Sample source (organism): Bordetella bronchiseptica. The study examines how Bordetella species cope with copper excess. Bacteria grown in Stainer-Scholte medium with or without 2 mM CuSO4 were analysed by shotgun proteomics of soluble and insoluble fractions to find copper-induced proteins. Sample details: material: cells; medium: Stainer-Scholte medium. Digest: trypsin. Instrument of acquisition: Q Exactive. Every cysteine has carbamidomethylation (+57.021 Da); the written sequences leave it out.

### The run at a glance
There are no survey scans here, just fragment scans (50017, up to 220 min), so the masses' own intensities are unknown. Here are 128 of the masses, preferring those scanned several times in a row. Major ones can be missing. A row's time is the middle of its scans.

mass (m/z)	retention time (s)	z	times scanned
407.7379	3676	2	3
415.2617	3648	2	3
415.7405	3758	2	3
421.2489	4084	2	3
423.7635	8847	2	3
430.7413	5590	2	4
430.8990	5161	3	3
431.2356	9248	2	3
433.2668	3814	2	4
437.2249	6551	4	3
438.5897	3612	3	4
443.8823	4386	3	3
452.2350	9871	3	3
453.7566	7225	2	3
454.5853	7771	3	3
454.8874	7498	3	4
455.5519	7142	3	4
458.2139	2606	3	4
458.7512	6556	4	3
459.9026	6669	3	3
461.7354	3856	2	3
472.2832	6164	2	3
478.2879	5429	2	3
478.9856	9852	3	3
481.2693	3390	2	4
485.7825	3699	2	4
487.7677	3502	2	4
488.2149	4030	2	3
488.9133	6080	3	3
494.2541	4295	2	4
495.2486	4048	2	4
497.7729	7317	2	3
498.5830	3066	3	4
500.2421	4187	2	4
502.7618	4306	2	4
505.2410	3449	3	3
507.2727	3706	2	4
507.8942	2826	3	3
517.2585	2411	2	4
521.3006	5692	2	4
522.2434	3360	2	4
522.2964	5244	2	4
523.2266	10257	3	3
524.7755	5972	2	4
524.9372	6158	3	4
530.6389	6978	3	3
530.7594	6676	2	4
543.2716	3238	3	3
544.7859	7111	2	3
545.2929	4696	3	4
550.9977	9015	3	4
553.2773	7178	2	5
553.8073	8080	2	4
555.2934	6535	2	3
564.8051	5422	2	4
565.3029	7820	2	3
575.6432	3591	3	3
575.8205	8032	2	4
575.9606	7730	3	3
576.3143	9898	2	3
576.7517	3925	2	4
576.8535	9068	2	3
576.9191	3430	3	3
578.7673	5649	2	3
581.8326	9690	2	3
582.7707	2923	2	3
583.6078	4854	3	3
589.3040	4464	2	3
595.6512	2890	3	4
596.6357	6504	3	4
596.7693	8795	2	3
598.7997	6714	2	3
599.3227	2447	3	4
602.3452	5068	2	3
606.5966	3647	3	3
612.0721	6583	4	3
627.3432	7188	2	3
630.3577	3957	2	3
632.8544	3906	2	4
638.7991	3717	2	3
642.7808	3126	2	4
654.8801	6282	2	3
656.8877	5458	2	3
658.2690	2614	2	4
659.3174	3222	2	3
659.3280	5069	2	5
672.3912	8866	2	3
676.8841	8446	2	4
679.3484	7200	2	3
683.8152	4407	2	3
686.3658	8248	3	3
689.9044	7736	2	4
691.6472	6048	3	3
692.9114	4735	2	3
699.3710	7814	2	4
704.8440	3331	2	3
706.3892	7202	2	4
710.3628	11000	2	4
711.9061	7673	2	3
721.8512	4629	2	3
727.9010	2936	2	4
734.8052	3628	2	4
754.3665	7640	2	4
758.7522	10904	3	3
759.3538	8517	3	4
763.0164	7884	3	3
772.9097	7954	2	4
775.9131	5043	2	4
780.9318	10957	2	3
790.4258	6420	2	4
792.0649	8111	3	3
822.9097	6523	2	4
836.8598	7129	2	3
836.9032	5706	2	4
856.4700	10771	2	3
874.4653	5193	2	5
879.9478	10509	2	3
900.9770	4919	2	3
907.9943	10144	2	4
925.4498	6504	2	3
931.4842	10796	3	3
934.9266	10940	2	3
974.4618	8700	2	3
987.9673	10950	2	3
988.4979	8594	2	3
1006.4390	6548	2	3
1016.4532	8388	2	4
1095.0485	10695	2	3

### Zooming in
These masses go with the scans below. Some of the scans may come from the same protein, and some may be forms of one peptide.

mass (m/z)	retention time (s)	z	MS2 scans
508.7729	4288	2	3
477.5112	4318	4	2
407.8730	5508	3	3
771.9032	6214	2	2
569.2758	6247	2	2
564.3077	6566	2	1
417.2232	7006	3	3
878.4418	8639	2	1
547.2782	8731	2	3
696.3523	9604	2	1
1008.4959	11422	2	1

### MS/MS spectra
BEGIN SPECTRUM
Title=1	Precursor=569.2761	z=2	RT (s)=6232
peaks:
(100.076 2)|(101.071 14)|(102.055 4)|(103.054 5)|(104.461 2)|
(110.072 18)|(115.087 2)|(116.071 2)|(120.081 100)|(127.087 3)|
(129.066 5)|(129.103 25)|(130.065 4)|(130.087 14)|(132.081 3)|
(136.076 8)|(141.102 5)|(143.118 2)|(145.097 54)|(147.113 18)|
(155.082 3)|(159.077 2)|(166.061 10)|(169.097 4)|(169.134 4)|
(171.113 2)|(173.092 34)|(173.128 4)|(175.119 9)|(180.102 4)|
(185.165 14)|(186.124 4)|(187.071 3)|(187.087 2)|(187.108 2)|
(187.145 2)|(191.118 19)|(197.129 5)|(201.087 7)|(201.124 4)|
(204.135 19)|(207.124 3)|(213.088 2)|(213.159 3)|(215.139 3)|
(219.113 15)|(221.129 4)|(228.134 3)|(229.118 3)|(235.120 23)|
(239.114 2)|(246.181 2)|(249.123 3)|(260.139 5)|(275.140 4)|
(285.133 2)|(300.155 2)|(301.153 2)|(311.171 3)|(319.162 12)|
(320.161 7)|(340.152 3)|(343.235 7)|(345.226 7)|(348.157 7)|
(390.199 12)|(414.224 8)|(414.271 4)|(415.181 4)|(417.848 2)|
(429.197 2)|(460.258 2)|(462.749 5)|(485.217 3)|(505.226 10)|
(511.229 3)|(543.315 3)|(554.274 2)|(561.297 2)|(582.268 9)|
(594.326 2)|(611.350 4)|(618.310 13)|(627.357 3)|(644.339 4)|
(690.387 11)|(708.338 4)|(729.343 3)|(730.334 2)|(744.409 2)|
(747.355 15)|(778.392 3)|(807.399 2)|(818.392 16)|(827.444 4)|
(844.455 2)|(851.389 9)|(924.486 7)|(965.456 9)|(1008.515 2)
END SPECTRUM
Peak labels: 102.055 imm(E) | 120.081 imm(F) | 129.103 y1-H2O | 130.087 y1-NH3 | 145.097 a2 | 147.113 y1 | 155.082 b2-H2O | 159.077 int(DA-CO) | 173.092 b2 | 186.124 y2-H2O | 187.071 int(DA) | 187.108 y2-NH3 | 191.118 int(AF-CO) | 201.087 int(AE) | 201.124 int(LD-CO) | 204.135 y2 | 219.113 int(AF) | 229.118 int(LD) | 300.155 int(LDA) | 301.153 y3-H2O | 319.162 y3 | 320.161 b3 | 348.157 int(FAE) | 390.199 y4 | 415.181 int(LDAD) | 429.197 int(AELD) | 505.226 y5 | 618.310 y6 | 729.343 y7-H2O | 747.355 y7 | 818.392 y8 | 965.456 y9
Candidate sequences:
- TAFAELDADGK [99%]
From: Phosphoenolpyruvate synthase (ppsA, A0A0H3LMN0)
Likely interfering peptide: LVPHFEAPVK/2 at m/z 568.83, with 213.159 b2 | 246.181 y2 | 343.235 y3 | 414.271 y4 | 543.315 y5 | 690.387 y6 | 827.444 y7

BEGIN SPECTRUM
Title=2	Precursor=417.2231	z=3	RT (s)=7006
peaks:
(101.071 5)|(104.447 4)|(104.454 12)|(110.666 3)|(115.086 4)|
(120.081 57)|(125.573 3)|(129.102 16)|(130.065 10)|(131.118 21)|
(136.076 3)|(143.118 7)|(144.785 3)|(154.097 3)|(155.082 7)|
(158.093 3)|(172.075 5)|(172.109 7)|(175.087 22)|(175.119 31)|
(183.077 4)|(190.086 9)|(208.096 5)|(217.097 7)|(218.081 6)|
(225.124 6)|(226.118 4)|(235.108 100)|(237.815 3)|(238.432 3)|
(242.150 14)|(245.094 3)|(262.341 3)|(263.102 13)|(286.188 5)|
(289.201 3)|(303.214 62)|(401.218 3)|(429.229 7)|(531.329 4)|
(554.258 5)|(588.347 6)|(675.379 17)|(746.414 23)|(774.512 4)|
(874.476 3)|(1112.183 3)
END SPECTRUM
Peak labels: 101.071 imm(Q) | 120.081 imm(F) | 158.093 y1-NH3 | 175.119 y1 | 235.108 a2 | 242.150 int(LQ) | 245.094 b2-H2O | 263.102 b2 | 286.188 y2-NH3 | 303.214 y2 | 401.218 y3-NH3 | 429.229 y8-NH3(2+) | 531.329 y4 | 588.347 y5 | 675.379 y6 | 746.414 y7 | 874.476 y8
Candidate sequences:
- DFLQASGLDKR [99%]
From: Phosphoenolpyruvate synthase (ppsA, A0A0H3LMN0)

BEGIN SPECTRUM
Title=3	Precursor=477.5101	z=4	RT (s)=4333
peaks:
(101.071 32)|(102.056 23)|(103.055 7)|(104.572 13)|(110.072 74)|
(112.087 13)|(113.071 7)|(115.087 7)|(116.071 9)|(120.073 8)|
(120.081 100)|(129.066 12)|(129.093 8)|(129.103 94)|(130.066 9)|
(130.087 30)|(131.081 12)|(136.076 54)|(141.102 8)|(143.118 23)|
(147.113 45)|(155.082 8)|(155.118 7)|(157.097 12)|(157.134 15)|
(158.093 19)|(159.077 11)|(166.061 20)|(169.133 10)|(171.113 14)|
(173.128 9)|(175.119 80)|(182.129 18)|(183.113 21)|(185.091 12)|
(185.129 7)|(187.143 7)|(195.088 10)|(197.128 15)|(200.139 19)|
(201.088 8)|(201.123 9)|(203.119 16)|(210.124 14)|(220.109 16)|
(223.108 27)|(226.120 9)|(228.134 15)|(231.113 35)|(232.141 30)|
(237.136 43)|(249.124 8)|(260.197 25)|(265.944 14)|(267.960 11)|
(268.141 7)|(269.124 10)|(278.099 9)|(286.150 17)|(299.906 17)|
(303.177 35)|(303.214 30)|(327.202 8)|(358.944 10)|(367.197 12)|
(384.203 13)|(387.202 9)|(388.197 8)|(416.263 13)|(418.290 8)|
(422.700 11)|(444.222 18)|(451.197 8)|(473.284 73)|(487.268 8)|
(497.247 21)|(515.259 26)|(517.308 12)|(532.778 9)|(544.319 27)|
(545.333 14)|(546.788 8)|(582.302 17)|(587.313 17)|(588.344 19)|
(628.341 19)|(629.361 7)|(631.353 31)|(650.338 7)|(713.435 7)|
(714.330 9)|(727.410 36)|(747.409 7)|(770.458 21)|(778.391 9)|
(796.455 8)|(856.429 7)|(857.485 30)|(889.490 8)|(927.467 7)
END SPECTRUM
Peak labels: 101.071 imm(Q) | 102.056 imm(E) | 110.072 imm(H) | 112.087 imm(R-NH3) | 136.076 imm(Y) | 158.093 y1-NH3 | 175.119 y1 | 203.119 b4-NH3(2+) | 237.136 b2 | 286.150 y2-NH3 | 303.177 y2 | 416.263 y3 | 473.284 y4 | 497.247 b9(2+) | 544.319 y5 | 546.788 b10(2+) | 582.302 b11(2+) | 631.353 y6 | 727.410 y7-NH3
Candidate sequences:
- VHKGYAHAEVALSAGIQR [99%]
From: Phosphoenolpyruvate synthase (ppsA, A0A0H3LMN0)

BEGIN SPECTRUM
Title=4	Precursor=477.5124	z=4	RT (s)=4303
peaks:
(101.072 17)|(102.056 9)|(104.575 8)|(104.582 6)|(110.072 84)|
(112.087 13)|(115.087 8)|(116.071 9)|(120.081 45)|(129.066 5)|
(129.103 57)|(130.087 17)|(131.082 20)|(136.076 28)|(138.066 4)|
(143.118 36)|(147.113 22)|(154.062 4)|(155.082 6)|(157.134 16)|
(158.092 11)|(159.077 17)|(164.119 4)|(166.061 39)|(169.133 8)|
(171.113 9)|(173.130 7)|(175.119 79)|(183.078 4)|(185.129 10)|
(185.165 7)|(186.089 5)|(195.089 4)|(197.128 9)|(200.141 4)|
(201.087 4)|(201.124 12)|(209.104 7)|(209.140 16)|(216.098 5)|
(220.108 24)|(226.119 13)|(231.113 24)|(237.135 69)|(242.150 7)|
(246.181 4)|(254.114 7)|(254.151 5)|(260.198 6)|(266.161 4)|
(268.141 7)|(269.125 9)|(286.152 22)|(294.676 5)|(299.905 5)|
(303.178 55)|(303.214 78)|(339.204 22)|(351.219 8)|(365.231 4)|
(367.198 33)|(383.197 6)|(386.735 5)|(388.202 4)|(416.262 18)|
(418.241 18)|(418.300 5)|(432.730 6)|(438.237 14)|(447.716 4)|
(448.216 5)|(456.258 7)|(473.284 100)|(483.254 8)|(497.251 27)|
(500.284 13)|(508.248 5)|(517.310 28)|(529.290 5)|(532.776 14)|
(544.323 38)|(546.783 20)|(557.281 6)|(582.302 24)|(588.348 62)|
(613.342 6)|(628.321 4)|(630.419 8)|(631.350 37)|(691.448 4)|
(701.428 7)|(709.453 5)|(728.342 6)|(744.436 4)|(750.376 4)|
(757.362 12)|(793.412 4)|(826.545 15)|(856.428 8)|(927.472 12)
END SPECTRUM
The same precursor as scan 3. The peaks in common include scan 3's b10(2+), b11(2+), y1, y2, y3, y4, y5 and y6.
Peak labels: 101.072 imm(Q) | 102.056 imm(E) | 110.072 imm(H) | 112.087 imm(R-NH3) | 136.076 imm(Y) | 158.092 y1-NH3 | 175.119 y1 | 209.140 a2 | 216.098 int(SAG) | 237.135 b2 | 242.150 int(AGI) | 286.152 y2-NH3 | 303.178 y2 | 365.231 b3 | 388.202 b7-H2O(2+) | 416.262 y3 | 432.730 b8(2+) | 456.258 y4-NH3 | 473.284 y4 | 497.251 b9(2+) | 544.323 y5 | 546.783 b10(2+) | 582.302 b11(2+) | 613.342 y6-H2O | 631.350 y6 | 744.436 y7 | 793.412 b7
Candidate sequences:
- VHKGYAHAEVALSAGIQR [99%]
From: Phosphoenolpyruvate synthase (ppsA, A0A0H3LMN0)

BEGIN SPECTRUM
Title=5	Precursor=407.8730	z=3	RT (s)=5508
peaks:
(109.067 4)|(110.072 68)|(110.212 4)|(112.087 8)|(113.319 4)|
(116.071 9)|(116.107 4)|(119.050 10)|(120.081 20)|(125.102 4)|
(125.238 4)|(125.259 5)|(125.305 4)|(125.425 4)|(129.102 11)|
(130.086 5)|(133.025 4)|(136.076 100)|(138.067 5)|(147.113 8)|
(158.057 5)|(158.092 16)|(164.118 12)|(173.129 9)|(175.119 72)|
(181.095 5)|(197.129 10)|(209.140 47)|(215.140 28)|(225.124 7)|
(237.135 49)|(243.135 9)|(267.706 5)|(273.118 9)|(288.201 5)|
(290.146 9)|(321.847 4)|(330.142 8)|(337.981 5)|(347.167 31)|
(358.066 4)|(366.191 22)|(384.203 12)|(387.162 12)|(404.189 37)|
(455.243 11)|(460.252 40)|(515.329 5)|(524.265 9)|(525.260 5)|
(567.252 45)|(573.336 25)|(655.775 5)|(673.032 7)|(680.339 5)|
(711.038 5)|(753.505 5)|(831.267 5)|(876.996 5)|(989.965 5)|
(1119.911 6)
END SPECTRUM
Peak labels: 110.072 imm(H) | 112.087 imm(R-NH3) | 120.081 imm(F) | 136.076 imm(Y) | 158.092 y1-NH3 | 175.119 y1 | 209.140 a2 | 237.135 b2 | 273.118 y2-NH3 | 290.146 y2 | 366.191 b3-H2O | 384.203 b3 | 387.162 y3-NH3 | 404.189 y3 | 455.243 b4 | 524.265 b5-H2O | 567.252 y4 | 680.339 y5
Candidate sequences:
- HVFASLYNDR [99%]
From: Phosphoenolpyruvate synthase (ppsA, A0A0H3LMN0)

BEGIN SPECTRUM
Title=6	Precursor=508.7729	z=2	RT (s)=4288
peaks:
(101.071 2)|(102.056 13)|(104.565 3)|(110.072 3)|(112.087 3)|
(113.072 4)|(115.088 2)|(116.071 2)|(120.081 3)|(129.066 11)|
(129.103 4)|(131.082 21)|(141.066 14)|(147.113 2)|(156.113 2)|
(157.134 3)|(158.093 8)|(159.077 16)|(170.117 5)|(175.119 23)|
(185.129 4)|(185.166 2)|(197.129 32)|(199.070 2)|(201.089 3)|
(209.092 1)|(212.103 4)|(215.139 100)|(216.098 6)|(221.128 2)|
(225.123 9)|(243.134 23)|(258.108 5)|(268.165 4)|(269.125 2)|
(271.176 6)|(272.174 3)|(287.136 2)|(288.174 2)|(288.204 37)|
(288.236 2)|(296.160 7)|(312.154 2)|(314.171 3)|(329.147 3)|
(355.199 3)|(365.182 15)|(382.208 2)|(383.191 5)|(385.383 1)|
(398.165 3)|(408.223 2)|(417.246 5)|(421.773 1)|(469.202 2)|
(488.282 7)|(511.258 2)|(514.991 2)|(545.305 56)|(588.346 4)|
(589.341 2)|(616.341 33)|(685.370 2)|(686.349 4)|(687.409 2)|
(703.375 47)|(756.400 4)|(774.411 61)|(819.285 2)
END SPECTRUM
Peak labels: 101.071 int(AG-CO) | 102.056 a1 | 112.087 imm(R-NH3) | 129.066 int(AG) | 131.082 int(AS-CO) | 141.066 int(AS-H2O) | 157.134 int(LA-CO) | 158.093 y1-NH3 | 159.077 int(AS) | 175.119 y1 | 185.129 int(LA) | 201.089 int(AE) | 215.139 a2 | 216.098 int(SAG) | 225.123 b2-H2O | 243.134 b2 | 258.108 int(GAE) | 271.176 y2-NH3 | 287.136 int(ASAG) | 288.204 y2 | 296.160 b3-H2O | 314.171 b3 | 329.147 int(AGAE) | 383.191 b4-H2O | 417.246 y3 | 488.282 y4 | 545.305 y5 | 616.341 y6 | 686.349 y7-NH3 | 703.375 y7 | 756.400 y8-H2O | 774.411 y8
Candidate sequences:
- ELASAGAEIR [99%]
From: Phosphoenolpyruvate synthase (ppsA, A0A0H3LMN0)

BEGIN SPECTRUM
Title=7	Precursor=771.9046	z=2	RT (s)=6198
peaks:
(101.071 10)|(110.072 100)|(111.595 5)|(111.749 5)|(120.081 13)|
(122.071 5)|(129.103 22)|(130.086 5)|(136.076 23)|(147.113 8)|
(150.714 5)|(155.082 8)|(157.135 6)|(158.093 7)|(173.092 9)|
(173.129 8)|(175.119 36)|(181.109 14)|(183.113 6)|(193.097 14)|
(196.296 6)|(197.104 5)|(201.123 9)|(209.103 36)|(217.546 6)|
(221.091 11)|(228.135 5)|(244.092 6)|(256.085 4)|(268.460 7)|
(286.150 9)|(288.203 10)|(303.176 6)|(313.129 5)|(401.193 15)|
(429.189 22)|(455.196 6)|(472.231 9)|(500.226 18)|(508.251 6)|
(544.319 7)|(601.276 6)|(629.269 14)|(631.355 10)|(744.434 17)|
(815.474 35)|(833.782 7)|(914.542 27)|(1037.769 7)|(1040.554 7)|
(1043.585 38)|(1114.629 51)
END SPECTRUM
Against scan 3, this peptide measures about 364.22 Da lighter. Shared peaks include that scan's y1, y2, y5 and y6.
Peak labels: 101.071 imm(Q) | 110.072 imm(H) | 136.076 imm(Y) | 158.093 y1-NH3 | 173.129 int(LS-CO) | 175.119 y1 | 181.109 int(AH-CO) | 183.113 int(LS-H2O) | 193.097 a2 | 201.123 int(LS) | 209.103 int(AH) | 221.091 b2 | 286.150 y2-NH3 | 303.176 y2 | 401.193 a4 | 429.189 b4 | 472.231 a5 | 500.226 b5 | 544.319 y5 | 601.276 a6 | 629.269 b6 | 631.355 y6 | 744.434 y7 | 815.474 y8 | 914.542 y9 | 1043.585 y10 | 1114.629 y11
Candidate sequences:
- GYAHAEVALSAGIQR [99%]
From: Phosphoenolpyruvate synthase (ppsA, A0A0H3LMN0)

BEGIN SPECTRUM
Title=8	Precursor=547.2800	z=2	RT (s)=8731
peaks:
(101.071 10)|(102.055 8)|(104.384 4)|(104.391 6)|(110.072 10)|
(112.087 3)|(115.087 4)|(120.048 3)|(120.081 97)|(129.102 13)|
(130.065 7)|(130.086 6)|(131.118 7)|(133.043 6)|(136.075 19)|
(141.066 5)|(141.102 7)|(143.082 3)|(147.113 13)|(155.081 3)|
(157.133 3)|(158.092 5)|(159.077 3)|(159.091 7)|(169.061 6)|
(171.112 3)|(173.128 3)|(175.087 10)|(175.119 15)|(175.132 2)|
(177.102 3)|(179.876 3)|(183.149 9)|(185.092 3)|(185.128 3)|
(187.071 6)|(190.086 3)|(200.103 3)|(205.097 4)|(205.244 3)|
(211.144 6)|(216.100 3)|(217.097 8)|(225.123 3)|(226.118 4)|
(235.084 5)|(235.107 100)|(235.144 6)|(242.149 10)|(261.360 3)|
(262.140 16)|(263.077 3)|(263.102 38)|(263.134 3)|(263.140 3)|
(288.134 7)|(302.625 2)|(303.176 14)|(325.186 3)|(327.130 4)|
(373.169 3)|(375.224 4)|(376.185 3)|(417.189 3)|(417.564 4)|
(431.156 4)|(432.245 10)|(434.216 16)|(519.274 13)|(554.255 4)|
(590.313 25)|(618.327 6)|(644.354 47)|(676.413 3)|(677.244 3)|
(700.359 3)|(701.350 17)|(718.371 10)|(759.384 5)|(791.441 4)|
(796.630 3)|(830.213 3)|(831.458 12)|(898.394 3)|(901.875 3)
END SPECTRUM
Relative to scan 2, the neutral mass is about 156.10 Da lighter. Recurring here: scan 2's b2. Shifted by that mass: scan 2's y2 to 147.113 (y1 here), y4 to 375.224 (y3 here), y5 to 432.245 (y4 here), y6 to 519.274 (y5 here), y7 to 590.313 (y6 here).
Peak labels: 101.071 imm(Q) | 120.081 imm(F) | 129.102 y1-H2O | 130.086 y1-NH3 | 141.066 int(AS-H2O) | 147.113 y1 | 159.077 int(AS) | 171.112 int(GL) | 200.103 int(QA) | 216.100 int(ASG) | 235.107 a2 | 242.149 int(LQ) | 262.140 y2 | 263.102 b2 | 373.169 int(SGLD) | 375.224 y3 | 376.185 b3 | 432.245 y4 | 519.274 y5 | 590.313 y6 | 700.359 y7-H2O | 701.350 y7-NH3 | 718.371 y7 | 831.458 y8
Candidate sequences:
- DFLQASGLDK [99%]
From: Phosphoenolpyruvate synthase (ppsA, A0A0H3LMN0)

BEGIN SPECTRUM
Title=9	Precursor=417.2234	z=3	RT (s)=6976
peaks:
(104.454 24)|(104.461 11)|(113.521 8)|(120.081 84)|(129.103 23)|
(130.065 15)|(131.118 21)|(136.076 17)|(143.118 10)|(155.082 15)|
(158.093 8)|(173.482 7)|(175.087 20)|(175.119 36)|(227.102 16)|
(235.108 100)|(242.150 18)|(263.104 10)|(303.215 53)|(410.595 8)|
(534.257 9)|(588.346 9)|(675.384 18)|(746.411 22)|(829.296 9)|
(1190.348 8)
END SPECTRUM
Same precursor as scan 2. Recurring here: scan 2's b2, y1, y2, y5, y6 and y7.
Peak labels: 120.081 imm(F) | 158.093 y1-NH3 | 175.119 y1 | 235.108 a2 | 242.150 int(LQ) | 263.104 b2 | 303.215 y2 | 588.346 y5 | 675.384 y6 | 746.411 y7
Candidate sequences:
- DFLQASGLDKR [99%]
From: Phosphoenolpyruvate synthase (ppsA, A0A0H3LMN0)

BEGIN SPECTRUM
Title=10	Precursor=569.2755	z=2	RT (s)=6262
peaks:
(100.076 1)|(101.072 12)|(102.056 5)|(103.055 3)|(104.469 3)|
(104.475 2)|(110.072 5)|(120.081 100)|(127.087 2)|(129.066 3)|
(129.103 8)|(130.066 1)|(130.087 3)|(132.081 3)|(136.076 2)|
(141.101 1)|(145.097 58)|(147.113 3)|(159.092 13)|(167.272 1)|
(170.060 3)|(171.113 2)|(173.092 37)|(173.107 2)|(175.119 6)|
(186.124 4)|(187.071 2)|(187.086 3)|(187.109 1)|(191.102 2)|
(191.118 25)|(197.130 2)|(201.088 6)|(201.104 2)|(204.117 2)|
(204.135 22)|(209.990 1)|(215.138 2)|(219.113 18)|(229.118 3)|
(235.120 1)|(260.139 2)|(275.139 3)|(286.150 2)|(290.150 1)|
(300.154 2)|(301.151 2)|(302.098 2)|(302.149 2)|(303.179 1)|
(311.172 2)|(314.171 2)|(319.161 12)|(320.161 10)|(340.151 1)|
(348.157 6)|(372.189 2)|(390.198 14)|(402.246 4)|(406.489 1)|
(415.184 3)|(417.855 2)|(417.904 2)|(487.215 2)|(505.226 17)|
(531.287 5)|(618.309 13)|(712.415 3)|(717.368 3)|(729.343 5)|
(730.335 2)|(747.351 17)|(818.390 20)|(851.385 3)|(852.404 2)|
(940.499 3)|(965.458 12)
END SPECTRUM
The same precursor as scan 1. Recurring here: that scan's y2, y3, y4, y5, y6, y7, y8 and y9.
Peak labels: 102.056 imm(E) | 120.081 imm(F) | 129.103 y1-H2O | 130.087 y1-NH3 | 145.097 a2 | 147.113 y1 | 173.092 b2 | 186.124 y2-H2O | 187.071 int(DA) | 187.109 y2-NH3 | 191.118 int(AF-CO) | 201.088 int(AE) | 204.135 y2 | 219.113 int(AF) | 229.118 int(LD) | 290.150 int(AFA) | 300.154 int(LDA) | 301.151 y3-H2O | 302.098 int(DAD) | 302.149 b3-H2O | 314.171 int(AEL) | 319.161 y3 | 320.161 b3 | 348.157 int(FAE) | 372.189 y4-H2O | 390.198 y4 | 415.184 int(LDAD) | 487.215 y5-H2O | 505.226 y5 | 618.309 y6 | 729.343 y7-H2O | 730.335 b7-H2O | 747.351 y7 | 818.390 y8 | 965.458 y9
Candidate sequences:
- TAFAELDADGK [99%]
From: Phosphoenolpyruvate synthase (ppsA, A0A0H3LMN0)

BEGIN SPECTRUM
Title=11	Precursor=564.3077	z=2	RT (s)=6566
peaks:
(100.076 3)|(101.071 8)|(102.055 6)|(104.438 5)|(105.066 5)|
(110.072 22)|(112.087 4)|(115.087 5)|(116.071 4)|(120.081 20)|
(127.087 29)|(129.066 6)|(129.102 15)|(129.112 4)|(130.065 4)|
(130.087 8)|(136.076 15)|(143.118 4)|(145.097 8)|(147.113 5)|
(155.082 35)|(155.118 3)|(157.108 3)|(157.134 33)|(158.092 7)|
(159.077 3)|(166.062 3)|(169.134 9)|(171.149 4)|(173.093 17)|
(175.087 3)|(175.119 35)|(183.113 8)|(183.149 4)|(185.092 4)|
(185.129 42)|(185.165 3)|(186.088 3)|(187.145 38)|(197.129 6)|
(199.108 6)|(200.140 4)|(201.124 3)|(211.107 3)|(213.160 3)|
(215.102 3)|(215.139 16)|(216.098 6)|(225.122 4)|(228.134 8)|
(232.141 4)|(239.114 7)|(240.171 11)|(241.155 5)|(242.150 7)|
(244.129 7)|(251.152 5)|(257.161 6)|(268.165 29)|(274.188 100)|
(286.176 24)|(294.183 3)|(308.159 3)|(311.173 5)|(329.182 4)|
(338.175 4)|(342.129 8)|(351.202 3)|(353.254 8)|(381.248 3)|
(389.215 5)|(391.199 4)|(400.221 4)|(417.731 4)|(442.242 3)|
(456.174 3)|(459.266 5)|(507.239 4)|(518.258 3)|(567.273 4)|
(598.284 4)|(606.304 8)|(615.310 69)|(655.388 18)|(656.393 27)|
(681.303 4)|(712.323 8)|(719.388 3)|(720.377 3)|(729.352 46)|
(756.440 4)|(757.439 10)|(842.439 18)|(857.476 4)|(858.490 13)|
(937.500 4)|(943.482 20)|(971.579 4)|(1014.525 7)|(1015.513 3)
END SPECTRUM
Peak labels: 102.055 imm(E) | 112.087 imm(R-NH3) | 145.097 int(AT-CO) | 155.082 int(AT-H2O) | 157.108 y1-H2O | 157.134 a2 | 158.092 y1-NH3 | 173.093 int(AT) | 175.119 y1 | 185.129 b2 | 187.145 int(TL-CO) | 197.129 int(TL-H2O) | 200.140 int(LN-CO) | 215.102 int(DV) | 215.139 int(TL) | 228.134 int(LN) | 257.161 y2-NH3 | 268.165 b3-H2O | 274.188 y2 | 286.176 b3 | 308.159 y5(2+) | 311.173 int(TLN-H2O) | 329.182 int(TLN) | 342.129 int(PED) | 381.248 b4-H2O | 389.215 y3 | 400.221 int(ATLN) | 456.174 int(NPED) | 518.258 y4 | 598.284 y5-NH3 | 615.310 y5 | 712.323 y6-NH3 | 729.352 y6 | 842.439 y7 | 943.482 y8 | 1014.525 y9
Candidate sequences:
- LATLNPEDVR [99%]
From: Phosphoenolpyruvate synthase (ppsA, A0A0H3LMN0)

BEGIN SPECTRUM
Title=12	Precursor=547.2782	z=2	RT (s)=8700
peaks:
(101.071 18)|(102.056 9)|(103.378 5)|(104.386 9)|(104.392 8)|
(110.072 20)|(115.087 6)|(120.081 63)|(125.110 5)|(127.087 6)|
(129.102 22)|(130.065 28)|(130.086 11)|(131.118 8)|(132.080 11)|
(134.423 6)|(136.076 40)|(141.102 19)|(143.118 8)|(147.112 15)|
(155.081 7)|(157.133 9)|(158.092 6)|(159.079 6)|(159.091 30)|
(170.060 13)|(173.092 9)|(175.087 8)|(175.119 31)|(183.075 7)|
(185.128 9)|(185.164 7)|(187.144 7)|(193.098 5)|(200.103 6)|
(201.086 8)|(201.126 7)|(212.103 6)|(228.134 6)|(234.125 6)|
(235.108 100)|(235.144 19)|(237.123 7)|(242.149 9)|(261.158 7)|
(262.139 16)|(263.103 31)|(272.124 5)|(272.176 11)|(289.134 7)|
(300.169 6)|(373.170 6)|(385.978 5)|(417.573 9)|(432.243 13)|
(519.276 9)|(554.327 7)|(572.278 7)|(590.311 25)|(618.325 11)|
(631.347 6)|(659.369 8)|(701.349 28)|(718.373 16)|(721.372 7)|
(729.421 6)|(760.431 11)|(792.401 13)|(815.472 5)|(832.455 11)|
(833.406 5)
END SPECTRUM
The same precursor as scan 8. The peaks in common include scan 8's b2, y1, y2, y4, y5, y6 and y7.
Peak labels: 101.071 imm(Q) | 120.081 imm(F) | 129.102 y1-H2O | 130.086 y1-NH3 | 147.112 y1 | 235.108 a2 | 262.139 y2 | 263.103 b2 | 373.170 int(SGLD) | 432.243 y4 | 519.276 y5 | 590.311 y6 | 701.349 y7-NH3 | 718.373 y7
Candidate sequences:
- DFLQASGLDK [99%]
From: Phosphoenolpyruvate synthase (ppsA, A0A0H3LMN0)

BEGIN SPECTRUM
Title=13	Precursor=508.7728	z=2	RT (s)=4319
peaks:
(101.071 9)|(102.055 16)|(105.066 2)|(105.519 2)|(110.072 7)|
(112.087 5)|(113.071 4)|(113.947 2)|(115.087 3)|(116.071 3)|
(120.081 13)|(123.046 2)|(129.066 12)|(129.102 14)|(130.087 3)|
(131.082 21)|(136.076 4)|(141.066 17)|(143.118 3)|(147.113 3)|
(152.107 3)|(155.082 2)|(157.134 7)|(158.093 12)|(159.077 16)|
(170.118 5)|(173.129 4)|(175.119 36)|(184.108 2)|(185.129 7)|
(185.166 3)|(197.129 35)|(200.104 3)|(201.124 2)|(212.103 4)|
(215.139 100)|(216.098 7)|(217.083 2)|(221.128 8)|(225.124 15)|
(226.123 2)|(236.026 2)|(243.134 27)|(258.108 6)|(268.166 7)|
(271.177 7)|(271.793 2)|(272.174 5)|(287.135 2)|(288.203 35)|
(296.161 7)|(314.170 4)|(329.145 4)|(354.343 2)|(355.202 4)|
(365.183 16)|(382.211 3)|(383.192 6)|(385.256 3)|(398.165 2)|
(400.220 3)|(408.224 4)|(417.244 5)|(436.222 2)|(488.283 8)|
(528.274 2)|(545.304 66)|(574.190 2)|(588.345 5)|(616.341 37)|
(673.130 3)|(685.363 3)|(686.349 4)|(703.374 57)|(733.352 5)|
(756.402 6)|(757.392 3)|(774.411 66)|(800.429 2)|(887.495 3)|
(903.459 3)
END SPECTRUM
Same precursor as scan 6. Shared peaks include scan 6's y1, y2, y3, y4, y5, y6, y7 and y8.
Peak labels: 101.071 int(AG-CO) | 102.055 a1 | 112.087 imm(R-NH3) | 129.066 int(AG) | 131.082 int(AS-CO) | 141.066 int(AS-H2O) | 157.134 int(LA-CO) | 158.093 y1-NH3 | 159.077 int(AS) | 175.119 y1 | 185.129 int(LA) | 200.104 int(AGA) | 215.139 a2 | 216.098 int(SAG) | 225.124 b2-H2O | 243.134 b2 | 258.108 int(GAE) | 271.177 y2-NH3 | 287.135 int(ASAG) | 288.203 y2 | 296.161 b3-H2O | 314.170 b3 | 329.145 int(AGAE) | 383.192 b4-H2O | 400.220 y3-NH3 | 417.244 y3 | 488.283 y4 | 528.274 y5-NH3 | 545.304 y5 | 616.341 y6 | 685.363 y7-H2O | 686.349 y7-NH3 | 703.374 y7 | 756.402 y8-H2O | 774.411 y8 | 887.495 y9
Candidate sequences:
- ELASAGAEIR [99%]
From: Phosphoenolpyruvate synthase (ppsA, A0A0H3LMN0)

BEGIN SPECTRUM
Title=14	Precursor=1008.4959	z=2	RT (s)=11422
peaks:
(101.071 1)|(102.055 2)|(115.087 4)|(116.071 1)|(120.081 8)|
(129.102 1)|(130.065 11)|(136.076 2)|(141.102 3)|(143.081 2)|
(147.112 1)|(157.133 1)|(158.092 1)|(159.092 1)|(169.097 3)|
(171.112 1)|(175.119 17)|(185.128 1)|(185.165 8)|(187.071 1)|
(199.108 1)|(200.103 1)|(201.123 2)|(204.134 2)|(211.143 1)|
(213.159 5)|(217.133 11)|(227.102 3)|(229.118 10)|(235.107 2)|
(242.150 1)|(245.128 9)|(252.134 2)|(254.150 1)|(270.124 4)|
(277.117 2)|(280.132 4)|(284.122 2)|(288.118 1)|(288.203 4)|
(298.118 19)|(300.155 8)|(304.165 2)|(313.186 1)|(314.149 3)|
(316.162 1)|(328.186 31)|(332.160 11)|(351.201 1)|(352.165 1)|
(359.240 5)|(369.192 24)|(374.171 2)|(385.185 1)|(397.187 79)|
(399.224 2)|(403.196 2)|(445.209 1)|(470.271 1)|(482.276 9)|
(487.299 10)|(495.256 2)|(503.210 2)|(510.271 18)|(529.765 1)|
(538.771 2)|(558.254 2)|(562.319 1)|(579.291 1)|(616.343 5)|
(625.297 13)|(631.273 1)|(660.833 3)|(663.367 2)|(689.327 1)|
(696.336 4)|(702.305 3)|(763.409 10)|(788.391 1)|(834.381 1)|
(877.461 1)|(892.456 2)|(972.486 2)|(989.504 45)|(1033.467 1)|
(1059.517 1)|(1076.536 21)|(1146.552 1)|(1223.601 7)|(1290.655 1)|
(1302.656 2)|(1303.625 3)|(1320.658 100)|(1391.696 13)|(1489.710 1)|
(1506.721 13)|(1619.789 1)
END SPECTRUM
Peak labels: 101.071 imm(Q) | 102.055 imm(E) | 120.081 imm(F) | 141.102 int(AP-CO) | 157.133 int(AI-CO) | 158.092 y1-NH3 | 159.092 imm(W) | 169.097 int(AP) | 175.119 y1 | 185.128 int(AI) | 185.165 int(VI-CO) | 187.071 int(DA) | 199.108 int(PE-CO) | 200.103 int(QA) | 201.123 int(ID-CO) | 213.159 int(VI) | 217.133 int(PF-CO) | 227.102 int(PE) | 229.118 int(ID) | 235.107 int(FS) | 245.128 int(PF) | 270.124 a2 | 277.117 int(EF) | 284.122 int(DAP) | 288.203 y2 | 298.118 b2 | 300.155 int(IDA) | 313.186 int(QAI) | 314.149 int(PFS-H2O) | 328.186 int(VID) | 332.160 int(PFS) | 359.240 y3 | 369.192 a3 | 374.171 int(PEF) | 397.187 b3 | 399.224 int(VIDA) | 403.196 int(APFS) | 470.271 y4-NH3 | 482.276 a4 | 487.299 y4 | 495.256 y8(2+) | 503.210 int(PEFE) | 510.271 b4 | 529.765 y9-H2O(2+) | 538.771 y9(2+) | 558.254 int(PFSPE) | 616.343 y5 | 625.297 b5 | 631.273 int(PEFEQ) | 660.833 y11(2+) | 696.336 b6 | 702.305 int(PEFEQA) | 763.409 y6 | 892.456 y7 | 972.486 y8-NH3 | 989.504 y8 | 1059.517 y9-NH3 | 1076.536 y9 | 1223.601 y10 | 1302.656 y11-H2O | 1303.625 y11-NH3 | 1320.658 y11 | 1391.696 y12 | 1506.721 y13
Candidate sequences:
- [Gln->pyro-Glu]-QWVIDAPFSPEFEQAIR [99%]
From: Phosphoenolpyruvate synthase (ppsA, A0A0H3LMN0)

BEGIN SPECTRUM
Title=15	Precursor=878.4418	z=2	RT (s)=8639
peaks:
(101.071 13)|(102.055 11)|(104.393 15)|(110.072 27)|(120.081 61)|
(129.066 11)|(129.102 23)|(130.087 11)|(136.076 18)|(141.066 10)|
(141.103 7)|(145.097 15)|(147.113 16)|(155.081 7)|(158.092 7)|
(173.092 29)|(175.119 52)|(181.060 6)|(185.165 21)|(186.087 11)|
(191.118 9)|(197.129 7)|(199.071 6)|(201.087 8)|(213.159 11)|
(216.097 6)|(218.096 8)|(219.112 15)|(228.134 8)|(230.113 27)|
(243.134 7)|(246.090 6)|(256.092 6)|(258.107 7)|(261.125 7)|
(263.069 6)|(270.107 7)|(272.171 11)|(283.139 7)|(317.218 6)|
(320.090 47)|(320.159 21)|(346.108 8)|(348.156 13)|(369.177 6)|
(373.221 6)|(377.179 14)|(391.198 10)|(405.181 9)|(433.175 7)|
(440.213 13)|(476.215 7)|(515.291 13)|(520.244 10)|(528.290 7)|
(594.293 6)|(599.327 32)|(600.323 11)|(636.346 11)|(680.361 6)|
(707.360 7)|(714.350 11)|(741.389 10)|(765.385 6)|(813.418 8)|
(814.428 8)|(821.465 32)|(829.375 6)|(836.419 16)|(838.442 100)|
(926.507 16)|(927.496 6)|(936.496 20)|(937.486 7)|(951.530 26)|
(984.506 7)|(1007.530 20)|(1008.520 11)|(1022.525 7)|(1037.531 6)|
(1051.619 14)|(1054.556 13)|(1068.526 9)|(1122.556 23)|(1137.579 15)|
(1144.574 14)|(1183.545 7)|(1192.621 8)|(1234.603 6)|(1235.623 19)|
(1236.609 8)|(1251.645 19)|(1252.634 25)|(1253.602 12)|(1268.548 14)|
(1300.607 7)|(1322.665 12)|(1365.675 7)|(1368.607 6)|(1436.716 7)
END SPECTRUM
Peak labels: 102.055 imm(E) | 120.081 imm(F) | 145.097 a2 | 155.081 b2-H2O | 158.092 y1-NH3 | 173.092 b2 | 175.119 y1 | 320.159 b3 | 348.156 int(FAE) | 391.198 b4 | 520.244 b5 | 636.346 y6 | 821.465 y8 | 936.496 y9 | 1007.530 y10 | 1122.556 y11 | 1235.623 y12
Candidate sequences:
- TAFAELDADGKGSFAVR via the M+1 peak [99%]
From: Phosphoenolpyruvate synthase (ppsA, A0A0H3LMN0)

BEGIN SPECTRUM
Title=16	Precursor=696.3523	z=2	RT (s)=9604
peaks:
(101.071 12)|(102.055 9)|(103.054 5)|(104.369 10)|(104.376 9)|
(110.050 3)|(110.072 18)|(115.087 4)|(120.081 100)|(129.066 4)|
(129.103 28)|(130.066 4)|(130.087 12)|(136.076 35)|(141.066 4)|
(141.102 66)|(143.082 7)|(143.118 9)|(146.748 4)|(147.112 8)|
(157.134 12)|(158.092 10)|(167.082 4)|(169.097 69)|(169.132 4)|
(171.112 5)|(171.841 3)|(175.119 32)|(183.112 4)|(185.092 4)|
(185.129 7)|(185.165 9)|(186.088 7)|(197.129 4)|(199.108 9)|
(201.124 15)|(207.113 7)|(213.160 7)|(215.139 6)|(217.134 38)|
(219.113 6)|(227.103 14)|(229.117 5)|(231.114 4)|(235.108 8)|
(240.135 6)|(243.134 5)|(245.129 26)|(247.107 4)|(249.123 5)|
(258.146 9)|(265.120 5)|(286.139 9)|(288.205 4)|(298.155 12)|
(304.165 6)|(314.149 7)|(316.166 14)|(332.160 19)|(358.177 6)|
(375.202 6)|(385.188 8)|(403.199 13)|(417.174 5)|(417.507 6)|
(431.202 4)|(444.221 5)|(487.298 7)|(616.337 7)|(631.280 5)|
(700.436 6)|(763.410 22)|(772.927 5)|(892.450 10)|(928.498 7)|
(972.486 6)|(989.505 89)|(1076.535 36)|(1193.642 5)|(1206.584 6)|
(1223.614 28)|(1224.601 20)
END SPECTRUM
Against scan 14, this peptide measures about 624.29 Da lighter. The peaks in common include that scan's y2, y4, y5, y6, y7, y8, y9 and y10.
Peak labels: 101.071 imm(Q) | 102.055 imm(E) | 120.081 imm(F) | 141.102 a2 | 157.134 int(AI-CO) | 158.092 y1-NH3 | 167.082 int(SP-H2O) | 169.097 b2 | 175.119 y1 | 185.092 int(SP) | 185.129 int(AI) | 199.108 int(PE-CO) | 207.113 int(FS-CO) | 217.134 int(PF-CO) | 227.103 int(PE) | 235.108 int(FS) | 245.129 int(PF) | 288.205 y2 | 298.155 b3-H2O | 314.149 int(PFS-H2O) | 316.166 b3 | 332.160 int(PFS) | 375.202 a4 | 385.188 b4-H2O | 403.199 b4 | 487.298 y4 | 616.337 y5 | 763.410 y6 | 892.450 y7 | 972.486 y8-NH3 | 989.505 y8 | 1076.535 y9 | 1206.584 y10-NH3 | 1223.614 y10
Candidate sequences:
- APFSPEFEQAIR [99%]
From: Phosphoenolpyruvate synthase (ppsA, A0A0H3LMN0)

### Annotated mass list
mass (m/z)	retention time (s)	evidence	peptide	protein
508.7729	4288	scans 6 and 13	ELASAGAEIR	ppsA
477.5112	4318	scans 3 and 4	VHKGYAHAEVALSAGIQR	ppsA
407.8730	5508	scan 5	HVFASLYNDR	ppsA
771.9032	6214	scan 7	GYAHAEVALSAGIQR	ppsA
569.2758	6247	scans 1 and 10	TAFAELDADGK	ppsA
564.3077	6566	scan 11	LATLNPEDVR	ppsA
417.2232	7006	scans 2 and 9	DFLQASGLDKR	ppsA
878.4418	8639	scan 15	TAFAELDADGKGSFAVR via the M+1 peak	ppsA
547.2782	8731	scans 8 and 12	DFLQASGLDK	ppsA
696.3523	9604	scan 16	APFSPEFEQAIR	ppsA
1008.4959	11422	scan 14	[Gln->pyro-Glu]-QWVIDAPFSPEFEQAIR	ppsA

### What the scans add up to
- Scans 1, 2, 3, 4, 5, 6, 7, 8, 9, 10, 11, 12, 13, 14, 15 and 16: 11 peptides of Phosphoenolpyruvate synthase (ppsA, A0A0H3LMN0). These scans cover residues 52-62, 67-120, 155-164 and 170-187 of its 787 residues.